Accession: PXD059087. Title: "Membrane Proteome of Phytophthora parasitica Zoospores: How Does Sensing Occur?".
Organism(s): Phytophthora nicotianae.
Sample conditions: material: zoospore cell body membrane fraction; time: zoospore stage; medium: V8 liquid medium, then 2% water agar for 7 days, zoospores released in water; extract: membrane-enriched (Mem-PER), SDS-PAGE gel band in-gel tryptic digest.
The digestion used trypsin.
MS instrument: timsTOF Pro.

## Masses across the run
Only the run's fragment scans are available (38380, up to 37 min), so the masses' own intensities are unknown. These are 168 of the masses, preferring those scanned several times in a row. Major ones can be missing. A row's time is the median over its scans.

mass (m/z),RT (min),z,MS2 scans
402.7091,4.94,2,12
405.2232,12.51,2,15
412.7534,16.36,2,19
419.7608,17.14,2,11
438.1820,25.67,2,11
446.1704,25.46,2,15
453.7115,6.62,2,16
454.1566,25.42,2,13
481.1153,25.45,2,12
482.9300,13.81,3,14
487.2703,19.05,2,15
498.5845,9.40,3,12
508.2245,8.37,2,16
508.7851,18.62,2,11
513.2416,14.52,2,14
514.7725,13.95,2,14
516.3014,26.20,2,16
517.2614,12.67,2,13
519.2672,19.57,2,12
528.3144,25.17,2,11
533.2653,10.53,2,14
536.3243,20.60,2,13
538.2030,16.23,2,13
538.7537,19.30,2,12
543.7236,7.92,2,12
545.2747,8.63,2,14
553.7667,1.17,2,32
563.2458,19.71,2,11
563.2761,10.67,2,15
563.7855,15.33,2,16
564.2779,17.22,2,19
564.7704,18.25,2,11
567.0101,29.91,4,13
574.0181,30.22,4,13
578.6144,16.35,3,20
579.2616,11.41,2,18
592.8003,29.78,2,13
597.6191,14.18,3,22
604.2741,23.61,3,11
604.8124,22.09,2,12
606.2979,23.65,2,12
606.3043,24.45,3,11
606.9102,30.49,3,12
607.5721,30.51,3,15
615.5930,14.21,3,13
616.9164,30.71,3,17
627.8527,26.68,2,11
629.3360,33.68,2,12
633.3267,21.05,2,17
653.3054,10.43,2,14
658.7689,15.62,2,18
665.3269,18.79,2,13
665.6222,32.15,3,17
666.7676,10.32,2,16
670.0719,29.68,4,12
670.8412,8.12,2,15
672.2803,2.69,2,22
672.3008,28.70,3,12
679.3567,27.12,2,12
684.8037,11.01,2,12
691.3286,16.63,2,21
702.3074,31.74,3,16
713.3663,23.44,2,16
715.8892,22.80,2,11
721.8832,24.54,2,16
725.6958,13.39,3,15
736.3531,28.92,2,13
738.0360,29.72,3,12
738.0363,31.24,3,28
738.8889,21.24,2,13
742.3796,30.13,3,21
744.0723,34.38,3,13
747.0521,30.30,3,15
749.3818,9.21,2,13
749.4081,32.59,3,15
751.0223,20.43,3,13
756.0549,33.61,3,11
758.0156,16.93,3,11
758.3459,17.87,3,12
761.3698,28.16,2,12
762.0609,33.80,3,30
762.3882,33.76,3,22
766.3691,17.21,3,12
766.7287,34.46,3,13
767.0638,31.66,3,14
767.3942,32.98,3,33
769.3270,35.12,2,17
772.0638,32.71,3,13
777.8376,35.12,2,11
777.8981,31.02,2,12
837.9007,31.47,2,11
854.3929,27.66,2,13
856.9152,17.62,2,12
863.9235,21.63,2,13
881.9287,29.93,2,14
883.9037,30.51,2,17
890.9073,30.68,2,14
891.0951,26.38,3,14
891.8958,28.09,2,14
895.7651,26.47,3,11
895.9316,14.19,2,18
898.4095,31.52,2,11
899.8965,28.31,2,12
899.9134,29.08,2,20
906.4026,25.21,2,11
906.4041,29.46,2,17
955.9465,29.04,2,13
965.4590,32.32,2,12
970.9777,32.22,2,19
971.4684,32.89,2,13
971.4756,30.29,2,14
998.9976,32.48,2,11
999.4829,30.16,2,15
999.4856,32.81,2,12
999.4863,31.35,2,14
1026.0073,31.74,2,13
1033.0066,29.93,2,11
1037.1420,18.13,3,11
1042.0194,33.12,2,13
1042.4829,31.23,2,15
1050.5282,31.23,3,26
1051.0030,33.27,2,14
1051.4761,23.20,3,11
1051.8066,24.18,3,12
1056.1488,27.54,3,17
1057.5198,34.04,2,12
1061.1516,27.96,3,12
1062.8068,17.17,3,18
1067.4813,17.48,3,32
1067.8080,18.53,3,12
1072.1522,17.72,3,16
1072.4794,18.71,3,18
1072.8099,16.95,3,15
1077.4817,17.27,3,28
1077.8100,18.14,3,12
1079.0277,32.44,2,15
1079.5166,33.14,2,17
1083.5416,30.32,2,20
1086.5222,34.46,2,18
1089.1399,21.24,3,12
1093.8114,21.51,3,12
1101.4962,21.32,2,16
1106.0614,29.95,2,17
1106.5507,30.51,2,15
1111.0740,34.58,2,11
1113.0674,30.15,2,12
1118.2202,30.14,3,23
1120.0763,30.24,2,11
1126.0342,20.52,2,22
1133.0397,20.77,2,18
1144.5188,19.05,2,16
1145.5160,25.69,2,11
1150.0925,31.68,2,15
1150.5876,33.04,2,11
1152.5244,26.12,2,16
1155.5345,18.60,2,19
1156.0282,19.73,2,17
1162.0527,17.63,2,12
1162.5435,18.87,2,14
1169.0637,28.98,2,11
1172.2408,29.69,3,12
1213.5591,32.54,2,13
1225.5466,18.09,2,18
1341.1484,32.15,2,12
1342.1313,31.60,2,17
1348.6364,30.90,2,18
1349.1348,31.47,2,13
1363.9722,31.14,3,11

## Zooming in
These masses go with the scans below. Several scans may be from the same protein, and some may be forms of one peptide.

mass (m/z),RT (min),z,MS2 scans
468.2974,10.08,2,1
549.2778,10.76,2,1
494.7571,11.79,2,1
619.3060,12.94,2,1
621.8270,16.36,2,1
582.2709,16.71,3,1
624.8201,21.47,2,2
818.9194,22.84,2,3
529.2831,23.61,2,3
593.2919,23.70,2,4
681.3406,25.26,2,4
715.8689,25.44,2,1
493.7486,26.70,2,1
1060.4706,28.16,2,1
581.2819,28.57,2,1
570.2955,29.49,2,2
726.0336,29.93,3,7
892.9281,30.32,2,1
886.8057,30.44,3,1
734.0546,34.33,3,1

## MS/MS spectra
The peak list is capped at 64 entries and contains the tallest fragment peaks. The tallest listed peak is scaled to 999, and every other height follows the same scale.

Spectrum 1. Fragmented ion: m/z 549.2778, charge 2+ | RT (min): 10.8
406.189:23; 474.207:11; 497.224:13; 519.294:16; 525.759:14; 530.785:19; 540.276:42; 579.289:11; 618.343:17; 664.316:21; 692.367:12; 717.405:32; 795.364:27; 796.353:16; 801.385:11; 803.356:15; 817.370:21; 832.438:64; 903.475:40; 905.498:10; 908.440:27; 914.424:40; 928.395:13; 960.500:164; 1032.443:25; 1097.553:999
Ions assigned:
| m/z | ion |
|---|---|
| 406.189 | y3 +AC[+57.0215]R |
| 618.343 | y5 +VL |
| 717.405 | y6 +V |
| 832.438 | y7 +D |
| 903.475 | y8 +A |
| 960.500 | y9 +G |
| 579.289 | b6 |
| 692.367 | b7 +L |
| 540.276 | p-18^2+ |
| 1097.553 | p |
Candidate: HGADVVLAC[+57.0215]R
Confidence in the match: 99%
From: WW domain-containing oxidoreductase (AM587_10010599, W2IX49)

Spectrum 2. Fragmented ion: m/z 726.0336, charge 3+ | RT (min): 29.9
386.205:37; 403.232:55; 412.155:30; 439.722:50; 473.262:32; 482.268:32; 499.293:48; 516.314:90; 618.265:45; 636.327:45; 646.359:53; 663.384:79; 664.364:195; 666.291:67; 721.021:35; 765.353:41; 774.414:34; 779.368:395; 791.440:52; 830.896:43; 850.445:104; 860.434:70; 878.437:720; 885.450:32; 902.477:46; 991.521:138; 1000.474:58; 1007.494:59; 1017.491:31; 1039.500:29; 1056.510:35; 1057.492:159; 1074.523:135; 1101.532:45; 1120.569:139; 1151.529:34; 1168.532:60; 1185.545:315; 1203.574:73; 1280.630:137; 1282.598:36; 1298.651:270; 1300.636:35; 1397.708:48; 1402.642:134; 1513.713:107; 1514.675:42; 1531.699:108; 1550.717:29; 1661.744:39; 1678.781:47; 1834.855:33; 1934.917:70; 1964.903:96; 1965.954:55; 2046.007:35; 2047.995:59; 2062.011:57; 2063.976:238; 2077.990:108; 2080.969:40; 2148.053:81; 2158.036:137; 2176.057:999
Ions assigned: none made
Candidate: no reliable match

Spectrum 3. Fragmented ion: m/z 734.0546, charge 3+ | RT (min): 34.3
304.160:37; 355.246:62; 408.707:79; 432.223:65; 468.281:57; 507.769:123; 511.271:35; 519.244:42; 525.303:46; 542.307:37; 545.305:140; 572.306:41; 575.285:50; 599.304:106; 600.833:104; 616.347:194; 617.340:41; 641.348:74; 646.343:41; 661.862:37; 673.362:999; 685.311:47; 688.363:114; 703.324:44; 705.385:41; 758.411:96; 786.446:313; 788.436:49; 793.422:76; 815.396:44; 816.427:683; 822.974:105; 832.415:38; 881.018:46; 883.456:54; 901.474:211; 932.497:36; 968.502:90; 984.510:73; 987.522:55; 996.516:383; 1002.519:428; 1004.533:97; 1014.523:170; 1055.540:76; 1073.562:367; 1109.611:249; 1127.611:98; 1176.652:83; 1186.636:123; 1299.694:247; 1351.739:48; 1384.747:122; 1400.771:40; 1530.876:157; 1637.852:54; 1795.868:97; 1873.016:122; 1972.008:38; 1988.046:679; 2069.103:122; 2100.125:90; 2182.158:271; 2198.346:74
Ions assigned:
| m/z | ion |
|---|---|
| 304.160 | y2 +ER |
| 432.223 | y3 +Q |
| 545.305 | y4 +L |
| 616.347 | y5 +A |
| 673.362 | y6 +G |
| 786.446 | y7 +L |
| 901.474 | y8 +D |
| 1002.519 | y9 +T |
| 1073.562 | y10 +A |
| 1186.636 | y11 +L |
| 1384.747 | y13 +PT |
| 468.281 | b5 |
| 525.303 | b6 +G |
| 688.363 | b7 +Y |
| 816.427 | b8 +Q |
| 1014.523 | b10 +PT |
| 1127.611 | b11 +L |
| 1299.694 | b13 +AT |
| 883.456 | y8-18 |
| 984.510 | y9-18 |
| 1055.540 | y10-18 |
| 1972.008 | y19-18 |
| 996.516 | b10-18 |
| 1109.611 | b11-18 |
| 1637.852 | b17-18 |
| 575.285 | internal-PSAVGY |
| 599.304 | internal-PTLATD |
Candidate: IPSAVGYQPTLATDLGALQER
Confidence in the match: 99%
From: ATP synthase subunit beta (AM587_10013144, W2GK80)

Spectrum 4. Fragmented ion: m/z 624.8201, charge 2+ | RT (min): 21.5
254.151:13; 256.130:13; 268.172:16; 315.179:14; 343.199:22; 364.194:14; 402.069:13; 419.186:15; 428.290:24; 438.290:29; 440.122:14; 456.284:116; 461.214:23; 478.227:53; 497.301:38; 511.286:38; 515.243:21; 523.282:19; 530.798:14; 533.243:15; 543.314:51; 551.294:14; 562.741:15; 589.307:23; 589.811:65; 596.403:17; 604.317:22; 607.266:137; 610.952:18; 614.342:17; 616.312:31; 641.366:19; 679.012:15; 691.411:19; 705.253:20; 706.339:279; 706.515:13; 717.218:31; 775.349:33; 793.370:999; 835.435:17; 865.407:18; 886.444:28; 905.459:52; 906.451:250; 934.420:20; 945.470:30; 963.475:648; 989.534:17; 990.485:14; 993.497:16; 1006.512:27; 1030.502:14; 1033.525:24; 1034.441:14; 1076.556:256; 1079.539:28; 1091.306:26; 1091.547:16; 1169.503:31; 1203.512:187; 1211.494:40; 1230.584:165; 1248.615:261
Ions assigned:
| m/z | ion |
|---|---|
| 478.227 | y4 |
| 607.266 | y5 +E |
| 706.339 | y6 +V |
| 793.370 | y7 +S |
| 906.451 | y8 +L |
| 963.475 | y9 +G |
| 1076.556 | y10 +L |
| 589.307 | y11^2+ +T |
| 343.199 | b4 |
| 456.284 | b5 +L |
| 543.314 | b6 +S |
| 886.444 | b9 +VED |
| 775.349 | y7-18 |
| 945.470 | y9-18 |
| 428.290 | a5 |
| 616.312 | p-17^2+ |
Candidate: ATLGLSVEDSTR
Confidence in the match: 99%
From: EF-hand domain-containing protein (L915_08695, W2GWN5)

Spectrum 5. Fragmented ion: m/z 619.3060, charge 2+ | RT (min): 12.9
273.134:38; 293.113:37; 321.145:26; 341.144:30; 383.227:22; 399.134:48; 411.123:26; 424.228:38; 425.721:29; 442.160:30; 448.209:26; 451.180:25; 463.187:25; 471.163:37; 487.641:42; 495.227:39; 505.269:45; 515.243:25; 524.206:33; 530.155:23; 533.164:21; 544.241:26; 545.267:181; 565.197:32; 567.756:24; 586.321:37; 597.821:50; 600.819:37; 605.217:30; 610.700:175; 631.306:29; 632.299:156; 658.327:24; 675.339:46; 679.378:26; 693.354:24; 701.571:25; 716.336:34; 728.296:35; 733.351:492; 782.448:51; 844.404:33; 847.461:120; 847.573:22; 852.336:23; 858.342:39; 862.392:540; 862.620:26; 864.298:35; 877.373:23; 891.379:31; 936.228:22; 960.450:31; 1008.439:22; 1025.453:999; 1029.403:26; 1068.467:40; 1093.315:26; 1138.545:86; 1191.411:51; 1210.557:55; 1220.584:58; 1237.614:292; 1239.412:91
Ions assigned:
| m/z | ion |
|---|---|
| 448.209 | y4 |
| 545.267 | y5 +P |
| 273.134 | y5^2+ |
| 632.299 | y6 +S |
| 733.351 | y7 +T |
| 862.392 | y8 +E |
| 1025.453 | y9 +Y |
| 1138.545 | y10 +L |
| 505.269 | b4 |
| 693.354 | b6 +TS |
| 1008.439 | y9-17 |
| 675.339 | b6-18 |
| 1237.614 | p |
| 293.113 | internal-YE |
Candidate: VLYETSPGTDR
Confidence in the match: 99%
From: EF-hand domain-containing protein (L915_08695, W2GWN5)

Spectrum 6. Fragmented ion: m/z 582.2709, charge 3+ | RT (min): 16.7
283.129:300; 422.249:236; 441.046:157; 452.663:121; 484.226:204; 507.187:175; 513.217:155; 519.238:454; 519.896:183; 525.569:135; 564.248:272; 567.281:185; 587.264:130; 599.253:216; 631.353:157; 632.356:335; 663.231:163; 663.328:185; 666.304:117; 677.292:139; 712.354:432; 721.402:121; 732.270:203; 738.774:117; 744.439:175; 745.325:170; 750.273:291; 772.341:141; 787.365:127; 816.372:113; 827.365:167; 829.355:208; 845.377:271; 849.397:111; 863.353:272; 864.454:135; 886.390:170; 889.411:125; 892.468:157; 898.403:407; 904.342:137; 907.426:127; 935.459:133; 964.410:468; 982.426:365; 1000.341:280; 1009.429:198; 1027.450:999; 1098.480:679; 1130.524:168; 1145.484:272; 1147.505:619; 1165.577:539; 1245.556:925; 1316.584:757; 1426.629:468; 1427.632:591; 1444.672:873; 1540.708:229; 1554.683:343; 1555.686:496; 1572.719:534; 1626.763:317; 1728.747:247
Ions assigned:
| m/z | ion |
|---|---|
| 484.226 | y4 |
| 599.253 | y5 +D |
| 827.365 | y7 +DL |
| 898.403 | y8 +A |
| 1027.450 | y9 +E |
| 1098.480 | y10 +A |
| 1245.556 | y11 +F |
| 1316.584 | y12 +A |
| 1444.672 | y13 +Q |
| 1572.719 | y14 +Q |
| 1009.429 | y9-18 |
| 1426.629 | y13-18 |
| 1427.632 | y13-17 |
| 1554.683 | y14-18 |
| 1555.686 | y14-17 |
Candidate: TAQQAFAEADLDHDGR
Confidence in the match: 99%
From: EF-hand domain-containing protein (L915_08695, W2GWN5)

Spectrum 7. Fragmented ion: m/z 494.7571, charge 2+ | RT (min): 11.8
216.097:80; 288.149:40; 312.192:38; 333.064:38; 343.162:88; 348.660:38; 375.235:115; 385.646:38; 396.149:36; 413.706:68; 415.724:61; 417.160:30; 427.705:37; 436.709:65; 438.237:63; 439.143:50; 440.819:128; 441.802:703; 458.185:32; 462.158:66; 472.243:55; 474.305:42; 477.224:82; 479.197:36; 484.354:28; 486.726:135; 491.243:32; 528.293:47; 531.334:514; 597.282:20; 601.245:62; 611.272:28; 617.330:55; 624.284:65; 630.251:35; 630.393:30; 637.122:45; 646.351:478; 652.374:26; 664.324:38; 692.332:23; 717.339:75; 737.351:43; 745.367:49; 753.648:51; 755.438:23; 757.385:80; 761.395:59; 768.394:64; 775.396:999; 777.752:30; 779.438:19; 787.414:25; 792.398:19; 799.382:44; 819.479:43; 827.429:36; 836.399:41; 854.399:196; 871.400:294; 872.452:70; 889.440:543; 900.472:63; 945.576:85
Ions assigned:
| m/z | ion |
|---|---|
| 375.235 | y3 +LSR |
| 474.305 | y4 +V |
| 646.351 | y6 +DG |
| 775.396 | y7 +E |
| 889.440 | y8 +N |
| 343.162 | b3 +VNE |
| 458.185 | b4 +D |
| 757.385 | y7-18 |
| 436.709 | y8-17^2+ |
Candidate: VNEDGVLSR
Confidence in the match: 99%
From: EF-hand domain-containing protein (L915_08695, W2GWN5)

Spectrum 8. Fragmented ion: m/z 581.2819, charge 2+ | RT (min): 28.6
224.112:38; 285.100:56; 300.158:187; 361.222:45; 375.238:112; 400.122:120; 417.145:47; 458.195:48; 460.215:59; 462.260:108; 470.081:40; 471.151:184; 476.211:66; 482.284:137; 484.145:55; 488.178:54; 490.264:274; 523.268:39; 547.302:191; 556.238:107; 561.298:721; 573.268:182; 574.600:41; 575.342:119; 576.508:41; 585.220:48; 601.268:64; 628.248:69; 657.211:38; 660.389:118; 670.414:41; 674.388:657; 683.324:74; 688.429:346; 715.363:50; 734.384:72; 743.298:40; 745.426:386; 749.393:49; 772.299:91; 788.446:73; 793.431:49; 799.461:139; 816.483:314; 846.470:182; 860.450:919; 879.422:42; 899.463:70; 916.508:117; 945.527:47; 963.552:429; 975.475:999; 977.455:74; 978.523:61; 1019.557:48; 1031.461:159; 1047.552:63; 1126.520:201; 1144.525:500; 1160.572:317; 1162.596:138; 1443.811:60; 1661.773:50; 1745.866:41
Ions assigned:
| m/z | ion |
|---|---|
| 375.238 | y3 +ISR |
| 490.264 | y4 +D |
| 561.298 | y5 +A |
| 674.388 | y6 +L |
| 745.426 | y7 +A |
| 860.450 | y8 +D |
| 975.475 | y9 +D |
| 417.145 | b3 +WDD |
| 488.178 | b4 +A |
| 601.268 | b5 +L |
| 573.268 | a5 |
| 300.158 | internal-DAL |
Candidate: WDDALADISR
Confidence in the match: 99%
From: Eukaryotic translation initiation factor 3 subunit E (AM587_10008171, A0A0W8CV83)

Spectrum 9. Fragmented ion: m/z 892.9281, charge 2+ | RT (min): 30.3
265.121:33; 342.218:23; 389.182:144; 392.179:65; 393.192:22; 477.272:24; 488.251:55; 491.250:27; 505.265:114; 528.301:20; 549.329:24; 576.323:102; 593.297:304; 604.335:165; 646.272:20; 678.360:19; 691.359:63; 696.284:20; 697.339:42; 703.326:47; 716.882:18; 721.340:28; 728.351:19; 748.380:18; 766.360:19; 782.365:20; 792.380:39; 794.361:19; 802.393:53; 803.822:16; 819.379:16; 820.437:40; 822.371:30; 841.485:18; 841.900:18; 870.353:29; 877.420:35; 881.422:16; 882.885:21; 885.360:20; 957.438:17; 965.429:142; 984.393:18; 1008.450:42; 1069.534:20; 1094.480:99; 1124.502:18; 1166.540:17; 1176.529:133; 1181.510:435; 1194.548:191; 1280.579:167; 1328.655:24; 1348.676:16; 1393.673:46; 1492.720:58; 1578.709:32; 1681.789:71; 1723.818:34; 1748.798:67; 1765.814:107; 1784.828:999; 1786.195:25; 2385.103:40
Ions assigned:
| m/z | ion |
|---|---|
| 678.360 | y6 |
| 965.429 | y9 +GDD |
| 1094.480 | y10 +E |
| 1181.510 | y11 +S |
| 1280.579 | y12 +V |
| 1393.673 | y13 +L |
| 697.339 | y13^2+ |
| 1492.720 | y14 +V |
| 392.179 | b3 +YEV |
| 505.265 | b4 +L |
| 604.335 | b5 +V |
| 691.359 | b6 +S |
| 877.420 | b8 +EG |
| 802.393 | b7-18 |
| 265.121 | a2 |
| 477.272 | a4 |
| 1784.828 | p |
Candidate: YEVLVSEGDDEGVAFR
Confidence in the match: 99%
From: DNA polymerase (AM587_10017749, A0A0W8BZH2)

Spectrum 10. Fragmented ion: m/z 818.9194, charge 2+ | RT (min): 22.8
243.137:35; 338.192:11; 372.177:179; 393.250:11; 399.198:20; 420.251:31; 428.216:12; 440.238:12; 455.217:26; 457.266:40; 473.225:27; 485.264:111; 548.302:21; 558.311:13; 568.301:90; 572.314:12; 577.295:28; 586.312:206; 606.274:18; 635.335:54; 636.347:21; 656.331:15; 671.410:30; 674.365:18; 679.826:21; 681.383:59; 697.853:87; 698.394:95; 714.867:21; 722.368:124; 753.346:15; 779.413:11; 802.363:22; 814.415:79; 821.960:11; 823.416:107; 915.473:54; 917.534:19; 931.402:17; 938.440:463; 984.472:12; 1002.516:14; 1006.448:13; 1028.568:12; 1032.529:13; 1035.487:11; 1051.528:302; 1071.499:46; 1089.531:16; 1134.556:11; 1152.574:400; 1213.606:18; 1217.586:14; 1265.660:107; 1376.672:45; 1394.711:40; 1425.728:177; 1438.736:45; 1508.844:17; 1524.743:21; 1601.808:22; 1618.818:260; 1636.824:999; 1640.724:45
Ions assigned:
| m/z | ion |
|---|---|
| 420.251 | y4 |
| 548.302 | y5 +Q |
| 635.335 | y6 +S |
| 722.368 | y7 +S |
| 823.416 | y8 +T |
| 938.440 | y9 +D |
| 1051.528 | y10 +L |
| 1152.574 | y11 +T |
| 1265.660 | y12 +I |
| 1394.711 | y13 +E |
| 697.853 | y13^2+ |
| 243.137 | b2 +IE |
| 372.177 | b3 +E |
| 485.264 | b4 +I |
| 586.312 | b5 +T |
| 814.415 | b7 +LD |
| 915.473 | b8 +T |
| 1002.516 | b9 +S |
| 1089.531 | b10 +S |
| 1217.586 | b11 +Q |
| 1134.556 | y11-18 |
| 1376.672 | y13-18 |
| 568.301 | b5-18 |
| 681.383 | b6-18 |
| 984.472 | b9-18 |
| 1071.499 | b10-18 |
| 457.266 | a4 |
| 558.311 | a5 |
| 1636.824 | p |
| 473.225 | internal-EEIT |
Candidate: IEEITLDTSSQSSVK
Confidence in the match: 99%
From: WW domain-containing oxidoreductase (AM587_10010599, W2IX49)

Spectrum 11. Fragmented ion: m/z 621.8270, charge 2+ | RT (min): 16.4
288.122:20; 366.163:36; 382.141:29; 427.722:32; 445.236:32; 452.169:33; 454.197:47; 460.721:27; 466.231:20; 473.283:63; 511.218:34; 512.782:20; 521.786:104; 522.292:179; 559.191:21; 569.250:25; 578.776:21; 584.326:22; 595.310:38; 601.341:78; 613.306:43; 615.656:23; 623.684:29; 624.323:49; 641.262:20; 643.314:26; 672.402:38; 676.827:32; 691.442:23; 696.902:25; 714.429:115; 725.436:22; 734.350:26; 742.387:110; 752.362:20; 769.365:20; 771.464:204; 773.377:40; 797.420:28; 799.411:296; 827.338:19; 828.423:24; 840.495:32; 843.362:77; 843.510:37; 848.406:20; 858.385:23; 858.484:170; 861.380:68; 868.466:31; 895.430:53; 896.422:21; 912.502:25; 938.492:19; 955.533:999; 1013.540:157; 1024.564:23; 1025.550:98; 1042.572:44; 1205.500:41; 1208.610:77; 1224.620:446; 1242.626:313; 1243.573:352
Ions assigned:
| m/z | ion |
|---|---|
| 473.283 | y4 |
| 601.341 | y5 +Q |
| 714.429 | y6 +L |
| 858.484 | y8 +SG |
| 955.533 | y9 +P |
| 1042.572 | y10 +S |
| 521.786 | y10^2+ |
| 288.122 | b3 +EAS |
| 584.326 | y5-17 |
| 938.492 | y9-17 |
| 1024.564 | y10-18 |
| 1025.550 | y10-17 |
| 512.782 | y10-18^2+ |
| 454.197 | b5-18 |
| 511.218 | b6-18 |
| 752.362 | b8-18 |
| 613.306 | p-17^2+ |
Candidate: EASPSGLQQLGR
Confidence in the match: 95%
From: EF-hand domain-containing protein (L915_08695, W2GWN5)

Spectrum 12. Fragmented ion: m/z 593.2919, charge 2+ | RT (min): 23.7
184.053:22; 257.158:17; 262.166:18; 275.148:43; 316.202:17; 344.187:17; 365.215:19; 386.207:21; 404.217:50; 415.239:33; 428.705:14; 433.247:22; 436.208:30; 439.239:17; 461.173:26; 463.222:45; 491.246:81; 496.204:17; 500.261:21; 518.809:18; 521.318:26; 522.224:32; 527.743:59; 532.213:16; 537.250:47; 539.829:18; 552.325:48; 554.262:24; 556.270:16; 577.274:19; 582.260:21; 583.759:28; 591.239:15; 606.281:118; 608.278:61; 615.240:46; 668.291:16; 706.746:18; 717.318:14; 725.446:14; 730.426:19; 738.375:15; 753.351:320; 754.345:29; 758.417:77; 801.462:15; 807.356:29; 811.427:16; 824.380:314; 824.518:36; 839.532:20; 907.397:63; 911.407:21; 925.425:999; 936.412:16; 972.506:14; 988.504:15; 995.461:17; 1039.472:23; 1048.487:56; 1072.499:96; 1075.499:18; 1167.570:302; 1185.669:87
Ions assigned:
| m/z | ion |
|---|---|
| 404.217 | y3 +EQK |
| 491.246 | y4 +S |
| 606.281 | y5 +D |
| 753.351 | y6 +F |
| 824.380 | y7 +A |
| 925.425 | y8 +T |
| 463.222 | y8^2+ |
| 1072.499 | y9 +F |
| 433.247 | b4 |
| 911.407 | b8 |
| 1039.472 | b9 +Q |
| 386.207 | y3-18 |
| 807.356 | y7-17 |
| 527.743 | y9-18^2+ |
| 415.239 | b4-18 |
Candidate: LFTAFDSEQK
Confidence in the match: 99%
From: EF-hand domain-containing protein (L915_08695, W2GWN5)

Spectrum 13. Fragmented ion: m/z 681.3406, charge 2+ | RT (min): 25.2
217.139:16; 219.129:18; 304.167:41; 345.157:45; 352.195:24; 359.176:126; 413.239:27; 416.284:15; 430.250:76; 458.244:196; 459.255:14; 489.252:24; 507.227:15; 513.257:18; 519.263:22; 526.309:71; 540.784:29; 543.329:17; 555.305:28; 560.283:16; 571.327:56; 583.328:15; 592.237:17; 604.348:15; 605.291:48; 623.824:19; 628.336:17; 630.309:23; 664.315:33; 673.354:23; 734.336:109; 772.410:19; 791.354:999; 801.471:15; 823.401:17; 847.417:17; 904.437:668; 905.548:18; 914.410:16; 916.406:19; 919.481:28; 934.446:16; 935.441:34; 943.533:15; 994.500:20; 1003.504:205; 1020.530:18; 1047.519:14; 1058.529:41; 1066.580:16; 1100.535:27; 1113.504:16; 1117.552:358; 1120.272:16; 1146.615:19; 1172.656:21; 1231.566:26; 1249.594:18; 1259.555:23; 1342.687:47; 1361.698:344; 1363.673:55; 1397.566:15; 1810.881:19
Ions assigned:
| m/z | ion |
|---|---|
| 304.167 | y2 +ER |
| 605.291 | y5 +SVD |
| 734.336 | y6 +E |
| 791.354 | y7 +G |
| 904.437 | y8 +I |
| 1003.504 | y9 +V |
| 1117.552 | y10 +N |
| 359.176 | b3 +IMN |
| 458.244 | b4 +V |
| 571.327 | b5 +I |
| 1058.529 | b10 |
| 1100.535 | y10-17 |
| 1231.566 | y11-17 |
| 217.139 | a2 |
| 430.250 | a4 |
Candidate: IMNVIGESVDER
Confidence in the match: 99%
From: ATP synthase subunit beta (AM587_10013144, W2GK80)

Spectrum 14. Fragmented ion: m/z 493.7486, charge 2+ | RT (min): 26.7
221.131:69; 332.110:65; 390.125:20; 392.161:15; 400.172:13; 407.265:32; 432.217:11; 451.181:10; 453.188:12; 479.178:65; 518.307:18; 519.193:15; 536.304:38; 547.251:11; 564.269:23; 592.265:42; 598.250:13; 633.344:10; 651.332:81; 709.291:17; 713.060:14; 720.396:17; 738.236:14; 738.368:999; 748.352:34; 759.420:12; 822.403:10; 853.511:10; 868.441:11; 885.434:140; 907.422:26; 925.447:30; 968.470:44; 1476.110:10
Ions assigned:
| m/z | ion |
|---|---|
| 407.265 | y3 +FLK |
| 536.304 | y4 +E |
| 651.332 | y5 +D |
| 738.368 | y6 +S |
| 885.434 | y7 +F |
| 451.181 | b4 |
| 221.131 | a2 |
| 332.110 | internal-SDE |
| 479.178 | internal-FSDE |
Candidate: TFSDEFLK
Confidence in the match: 99%
From: WW domain-containing oxidoreductase (AM587_10010599, W2IX49)

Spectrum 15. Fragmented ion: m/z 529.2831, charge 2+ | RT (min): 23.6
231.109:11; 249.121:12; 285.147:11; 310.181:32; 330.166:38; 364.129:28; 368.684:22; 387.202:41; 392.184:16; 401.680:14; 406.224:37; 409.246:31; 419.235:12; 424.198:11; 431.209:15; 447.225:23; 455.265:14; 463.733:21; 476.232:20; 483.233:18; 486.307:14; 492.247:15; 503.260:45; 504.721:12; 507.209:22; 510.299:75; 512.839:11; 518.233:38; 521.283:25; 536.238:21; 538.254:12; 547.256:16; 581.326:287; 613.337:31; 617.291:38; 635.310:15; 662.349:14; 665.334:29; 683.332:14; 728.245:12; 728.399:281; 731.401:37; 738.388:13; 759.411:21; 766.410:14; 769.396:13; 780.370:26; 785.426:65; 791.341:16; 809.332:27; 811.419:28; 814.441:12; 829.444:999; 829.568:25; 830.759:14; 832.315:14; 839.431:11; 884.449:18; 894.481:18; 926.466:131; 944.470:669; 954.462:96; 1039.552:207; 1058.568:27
Ions assigned:
| m/z | ion |
|---|---|
| 310.181 | y2 +YK |
| 409.246 | y3 +V |
| 510.299 | y4 +T |
| 581.326 | y5 +A |
| 728.399 | y6 +F |
| 829.444 | y7 +T |
| 944.470 | y8 +D |
| 330.166 | b3 +LDT |
| 406.224 | y7-18^2+ |
| 926.466 | y8-18 |
| 463.733 | y8-18^2+ |
Candidate: LDTFATVYK
Confidence in the match: 99%
From: 40S ribosomal protein S7 (AM587_10006718, W2G5W2)

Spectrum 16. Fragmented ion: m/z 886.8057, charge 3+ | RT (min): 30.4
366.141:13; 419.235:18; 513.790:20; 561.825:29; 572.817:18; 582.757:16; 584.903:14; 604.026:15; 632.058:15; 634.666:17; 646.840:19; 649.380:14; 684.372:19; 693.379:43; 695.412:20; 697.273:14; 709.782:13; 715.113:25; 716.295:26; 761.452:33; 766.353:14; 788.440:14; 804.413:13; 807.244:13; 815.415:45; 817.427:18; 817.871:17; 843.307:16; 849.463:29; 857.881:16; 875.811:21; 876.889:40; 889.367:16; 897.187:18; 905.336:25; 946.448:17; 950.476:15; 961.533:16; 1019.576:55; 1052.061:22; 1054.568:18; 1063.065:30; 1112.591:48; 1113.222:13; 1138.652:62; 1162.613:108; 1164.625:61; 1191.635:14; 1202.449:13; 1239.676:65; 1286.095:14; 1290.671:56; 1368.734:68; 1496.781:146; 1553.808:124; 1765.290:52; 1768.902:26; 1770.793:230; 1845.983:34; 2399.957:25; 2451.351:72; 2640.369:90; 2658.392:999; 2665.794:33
Ions assigned:
| m/z | ion |
|---|---|
| 761.452 | y7 |
| 961.533 | y9 +AE |
| 1162.613 | y12 +GSG |
| 1290.671 | y13 +Q |
| 817.427 | y16^2+ +LTE |
| 1052.061 | y21^2+ |
| 419.235 | b4 |
| 815.415 | b8 |
| 1138.652 | b11 +PLL |
| 1239.676 | b12 +T |
| 1368.734 | b13 +E |
| 1496.781 | b14 +Q |
| 1553.808 | b15 +G |
| 1768.902 | b18 +SGA |
| 2658.392 | p |
Candidate: HAPIHTSAPLLTEQGSGAEILVTGMK
Confidence in the match: 90%
From: ATP synthase subunit beta (AM587_10013144, W2GK80)

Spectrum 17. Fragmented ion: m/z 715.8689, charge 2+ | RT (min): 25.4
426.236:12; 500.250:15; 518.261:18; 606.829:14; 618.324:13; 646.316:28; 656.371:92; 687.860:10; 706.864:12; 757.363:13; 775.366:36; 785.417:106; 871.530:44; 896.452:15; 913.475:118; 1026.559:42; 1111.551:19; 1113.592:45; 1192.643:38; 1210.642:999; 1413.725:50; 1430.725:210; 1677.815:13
Ions assigned:
| m/z | ion |
|---|---|
| 656.371 | y6 |
| 785.417 | y7 +E |
| 913.475 | y8 +Q |
| 1026.559 | y9 +L |
| 1113.592 | y10 +S |
| 1210.642 | y11 +P |
| 518.261 | b5 |
| 646.316 | b6 +Q |
| 775.366 | b7 +E |
| 896.452 | y8-17 |
| 1192.643 | y11-18 |
| 500.250 | b5-18 |
| 618.324 | a6 |
| 706.864 | p-18^2+ |
| 1430.725 | p |
| 426.236 | internal-PSLQ |
Candidate: GYPSLQEPAEIAR
Confidence in the match: 99%
From: WW domain-containing oxidoreductase (AM587_10010599, W2IX49)

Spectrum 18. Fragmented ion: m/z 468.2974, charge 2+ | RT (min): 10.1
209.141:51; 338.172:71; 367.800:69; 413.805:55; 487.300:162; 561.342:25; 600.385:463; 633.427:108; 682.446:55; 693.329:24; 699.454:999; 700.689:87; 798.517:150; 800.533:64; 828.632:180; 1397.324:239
Ions assigned:
| m/z | ion |
|---|---|
| 487.300 | y4 |
| 600.385 | y5 +I |
| 699.454 | y6 +V |
| 798.517 | y7 +V |
| 209.141 | a2 |
Candidate: HVVIIAQR
Confidence in the match: 99%
From: 40S ribosomal protein S7 (AM587_10006718, W2G5W2)

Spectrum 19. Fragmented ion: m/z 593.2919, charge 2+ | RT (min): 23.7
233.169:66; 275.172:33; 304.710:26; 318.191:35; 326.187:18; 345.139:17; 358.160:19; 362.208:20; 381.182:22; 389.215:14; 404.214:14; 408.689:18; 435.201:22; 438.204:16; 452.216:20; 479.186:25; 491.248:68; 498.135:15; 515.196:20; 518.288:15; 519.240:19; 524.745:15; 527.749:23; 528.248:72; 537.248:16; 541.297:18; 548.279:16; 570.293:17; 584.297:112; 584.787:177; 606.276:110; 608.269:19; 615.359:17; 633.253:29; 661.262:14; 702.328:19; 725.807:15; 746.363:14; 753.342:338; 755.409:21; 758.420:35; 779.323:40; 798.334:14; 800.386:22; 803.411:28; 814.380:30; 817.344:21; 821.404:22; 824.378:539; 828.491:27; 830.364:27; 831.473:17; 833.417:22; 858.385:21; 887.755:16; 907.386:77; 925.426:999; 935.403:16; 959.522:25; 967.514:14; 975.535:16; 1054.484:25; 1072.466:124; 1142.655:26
Same precursor as scan 12 and at about the same time. The peaks in common include scan 12's y3, y4, y5, y6, y7 and y8.
Ions assigned:
| m/z | ion |
|---|---|
| 275.172 | y2 +QK |
| 404.214 | y3 +E |
| 491.248 | y4 +S |
| 606.276 | y5 +D |
| 753.342 | y6 +F |
| 824.378 | y7 +A |
| 925.426 | y8 +T |
| 362.208 | b3 +LFT |
| 1054.484 | y9-18 |
| 527.749 | y9-18^2+ |
| 345.139 | internal-SEQ |
Candidate: LFTAFDSEQK
Confidence in the match: 99%
From: EF-hand domain-containing protein (L915_08695, W2GWN5)

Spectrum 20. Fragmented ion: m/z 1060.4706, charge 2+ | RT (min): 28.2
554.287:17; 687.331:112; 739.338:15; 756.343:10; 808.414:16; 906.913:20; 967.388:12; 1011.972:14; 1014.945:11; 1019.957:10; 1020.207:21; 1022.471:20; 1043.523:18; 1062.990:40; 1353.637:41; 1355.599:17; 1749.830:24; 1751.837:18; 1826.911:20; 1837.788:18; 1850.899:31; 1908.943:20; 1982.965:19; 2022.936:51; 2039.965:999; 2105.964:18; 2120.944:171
Ions assigned: none made
Candidate: unassigned

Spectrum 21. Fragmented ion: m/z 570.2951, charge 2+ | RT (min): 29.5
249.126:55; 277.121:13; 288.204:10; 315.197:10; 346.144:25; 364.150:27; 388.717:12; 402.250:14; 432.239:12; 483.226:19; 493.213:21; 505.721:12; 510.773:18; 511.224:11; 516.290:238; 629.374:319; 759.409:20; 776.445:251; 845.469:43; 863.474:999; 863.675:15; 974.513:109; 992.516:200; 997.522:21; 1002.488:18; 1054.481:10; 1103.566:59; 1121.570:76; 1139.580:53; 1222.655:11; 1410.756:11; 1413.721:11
Ions assigned:
| m/z | ion |
|---|---|
| 288.204 | y2 +LR |
| 402.250 | y3 +N |
| 516.290 | y4 +N |
| 629.374 | y5 +I |
| 776.445 | y6 +F |
| 863.474 | y7 +S |
| 432.239 | y7^2+ |
| 992.516 | y8 +E |
| 277.121 | b2 +FE |
| 364.150 | b3 +S |
| 511.224 | b4 +F |
| 759.409 | y6-17 |
| 845.469 | y7-18 |
| 974.513 | y8-18 |
| 346.144 | b3-18 |
| 493.213 | b4-18 |
| 249.126 | a2 |
| 483.226 | a4 |
| 1139.580 | p |
Candidate: FESFINNLR
Confidence in the match: 99%

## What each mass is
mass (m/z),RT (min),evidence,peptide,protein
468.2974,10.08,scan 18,HVVIIAQR,40S ribosomal protein S7 (W2G5W2)
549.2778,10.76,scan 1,HGADVVLAC[+57.0215]R,WW domain-containing oxidoreductase (W2IX49)
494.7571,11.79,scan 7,VNEDGVLSR,EF-hand domain-containing protein (W2GWN5)
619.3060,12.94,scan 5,VLYETSPGTDR,EF-hand domain-containing protein (W2GWN5)
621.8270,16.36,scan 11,EASPSGLQQLGR,EF-hand domain-containing protein (W2GWN5)
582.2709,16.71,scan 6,TAQQAFAEADLDHDGR,EF-hand domain-containing protein (W2GWN5)
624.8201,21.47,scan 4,ATLGLSVEDSTR,EF-hand domain-containing protein (W2GWN5)
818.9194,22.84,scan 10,IEEITLDTSSQSSVK,WW domain-containing oxidoreductase (W2IX49)
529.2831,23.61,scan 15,LDTFATVYK,40S ribosomal protein S7 (W2G5W2)
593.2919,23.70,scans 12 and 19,LFTAFDSEQK,EF-hand domain-containing protein (W2GWN5)
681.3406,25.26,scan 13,IMNVIGESVDER,ATP synthase subunit beta (W2GK80)
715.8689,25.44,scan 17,GYPSLQEPAEIAR,WW domain-containing oxidoreductase (W2IX49)
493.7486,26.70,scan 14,TFSDEFLK,WW domain-containing oxidoreductase (W2IX49)
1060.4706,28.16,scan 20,no label,-
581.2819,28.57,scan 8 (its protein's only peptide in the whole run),WDDALADISR,Eukaryotic translation initiation factor 3 subunit E (A0A0W8CV83) (rests on one peptide)
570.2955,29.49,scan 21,FESFINNLR,-
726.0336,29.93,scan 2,no label,-
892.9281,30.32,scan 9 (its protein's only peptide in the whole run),YEVLVSEGDDEGVAFR,DNA polymerase (A0A0W8BZH2) (rests on one peptide)
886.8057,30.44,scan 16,HAPIHTSAPLLTEQGSGAEILVTGMK,ATP synthase subunit beta (W2GK80)
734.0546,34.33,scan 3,IPSAVGYQPTLATDLGALQER,ATP synthase subunit beta (W2GK80)

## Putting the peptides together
- Scans 1, 10, 14 and 17: 4 peptides of WW domain-containing oxidoreductase (AM587_10010599, W2IX49). These scans cover residues 52-61, 86-108 and 294-306 of its 329 residues.
- Scans 3, 13 and 16: 3 peptides of ATP synthase subunit beta (AM587_10013144, W2GK80). These scans cover residues 112-123, 131-156 and 297-317 of its 501 residues.
- Scans 4, 5, 6, 7, 11, 12 and 19: 6 peptides of EF-hand domain-containing protein (L915_08695, W2GWN5). These scans cover residues 590-598, 1052-1063, 1071-1080, 1733-1744, 1754-1769 and 2135-2145 of its 2475 residues.
- Scans 15 and 18: 2 peptides of 40S ribosomal protein S7 (AM587_10006718, W2G5W2). These scans cover residues 89-96 and 167-175 of its 190 residues.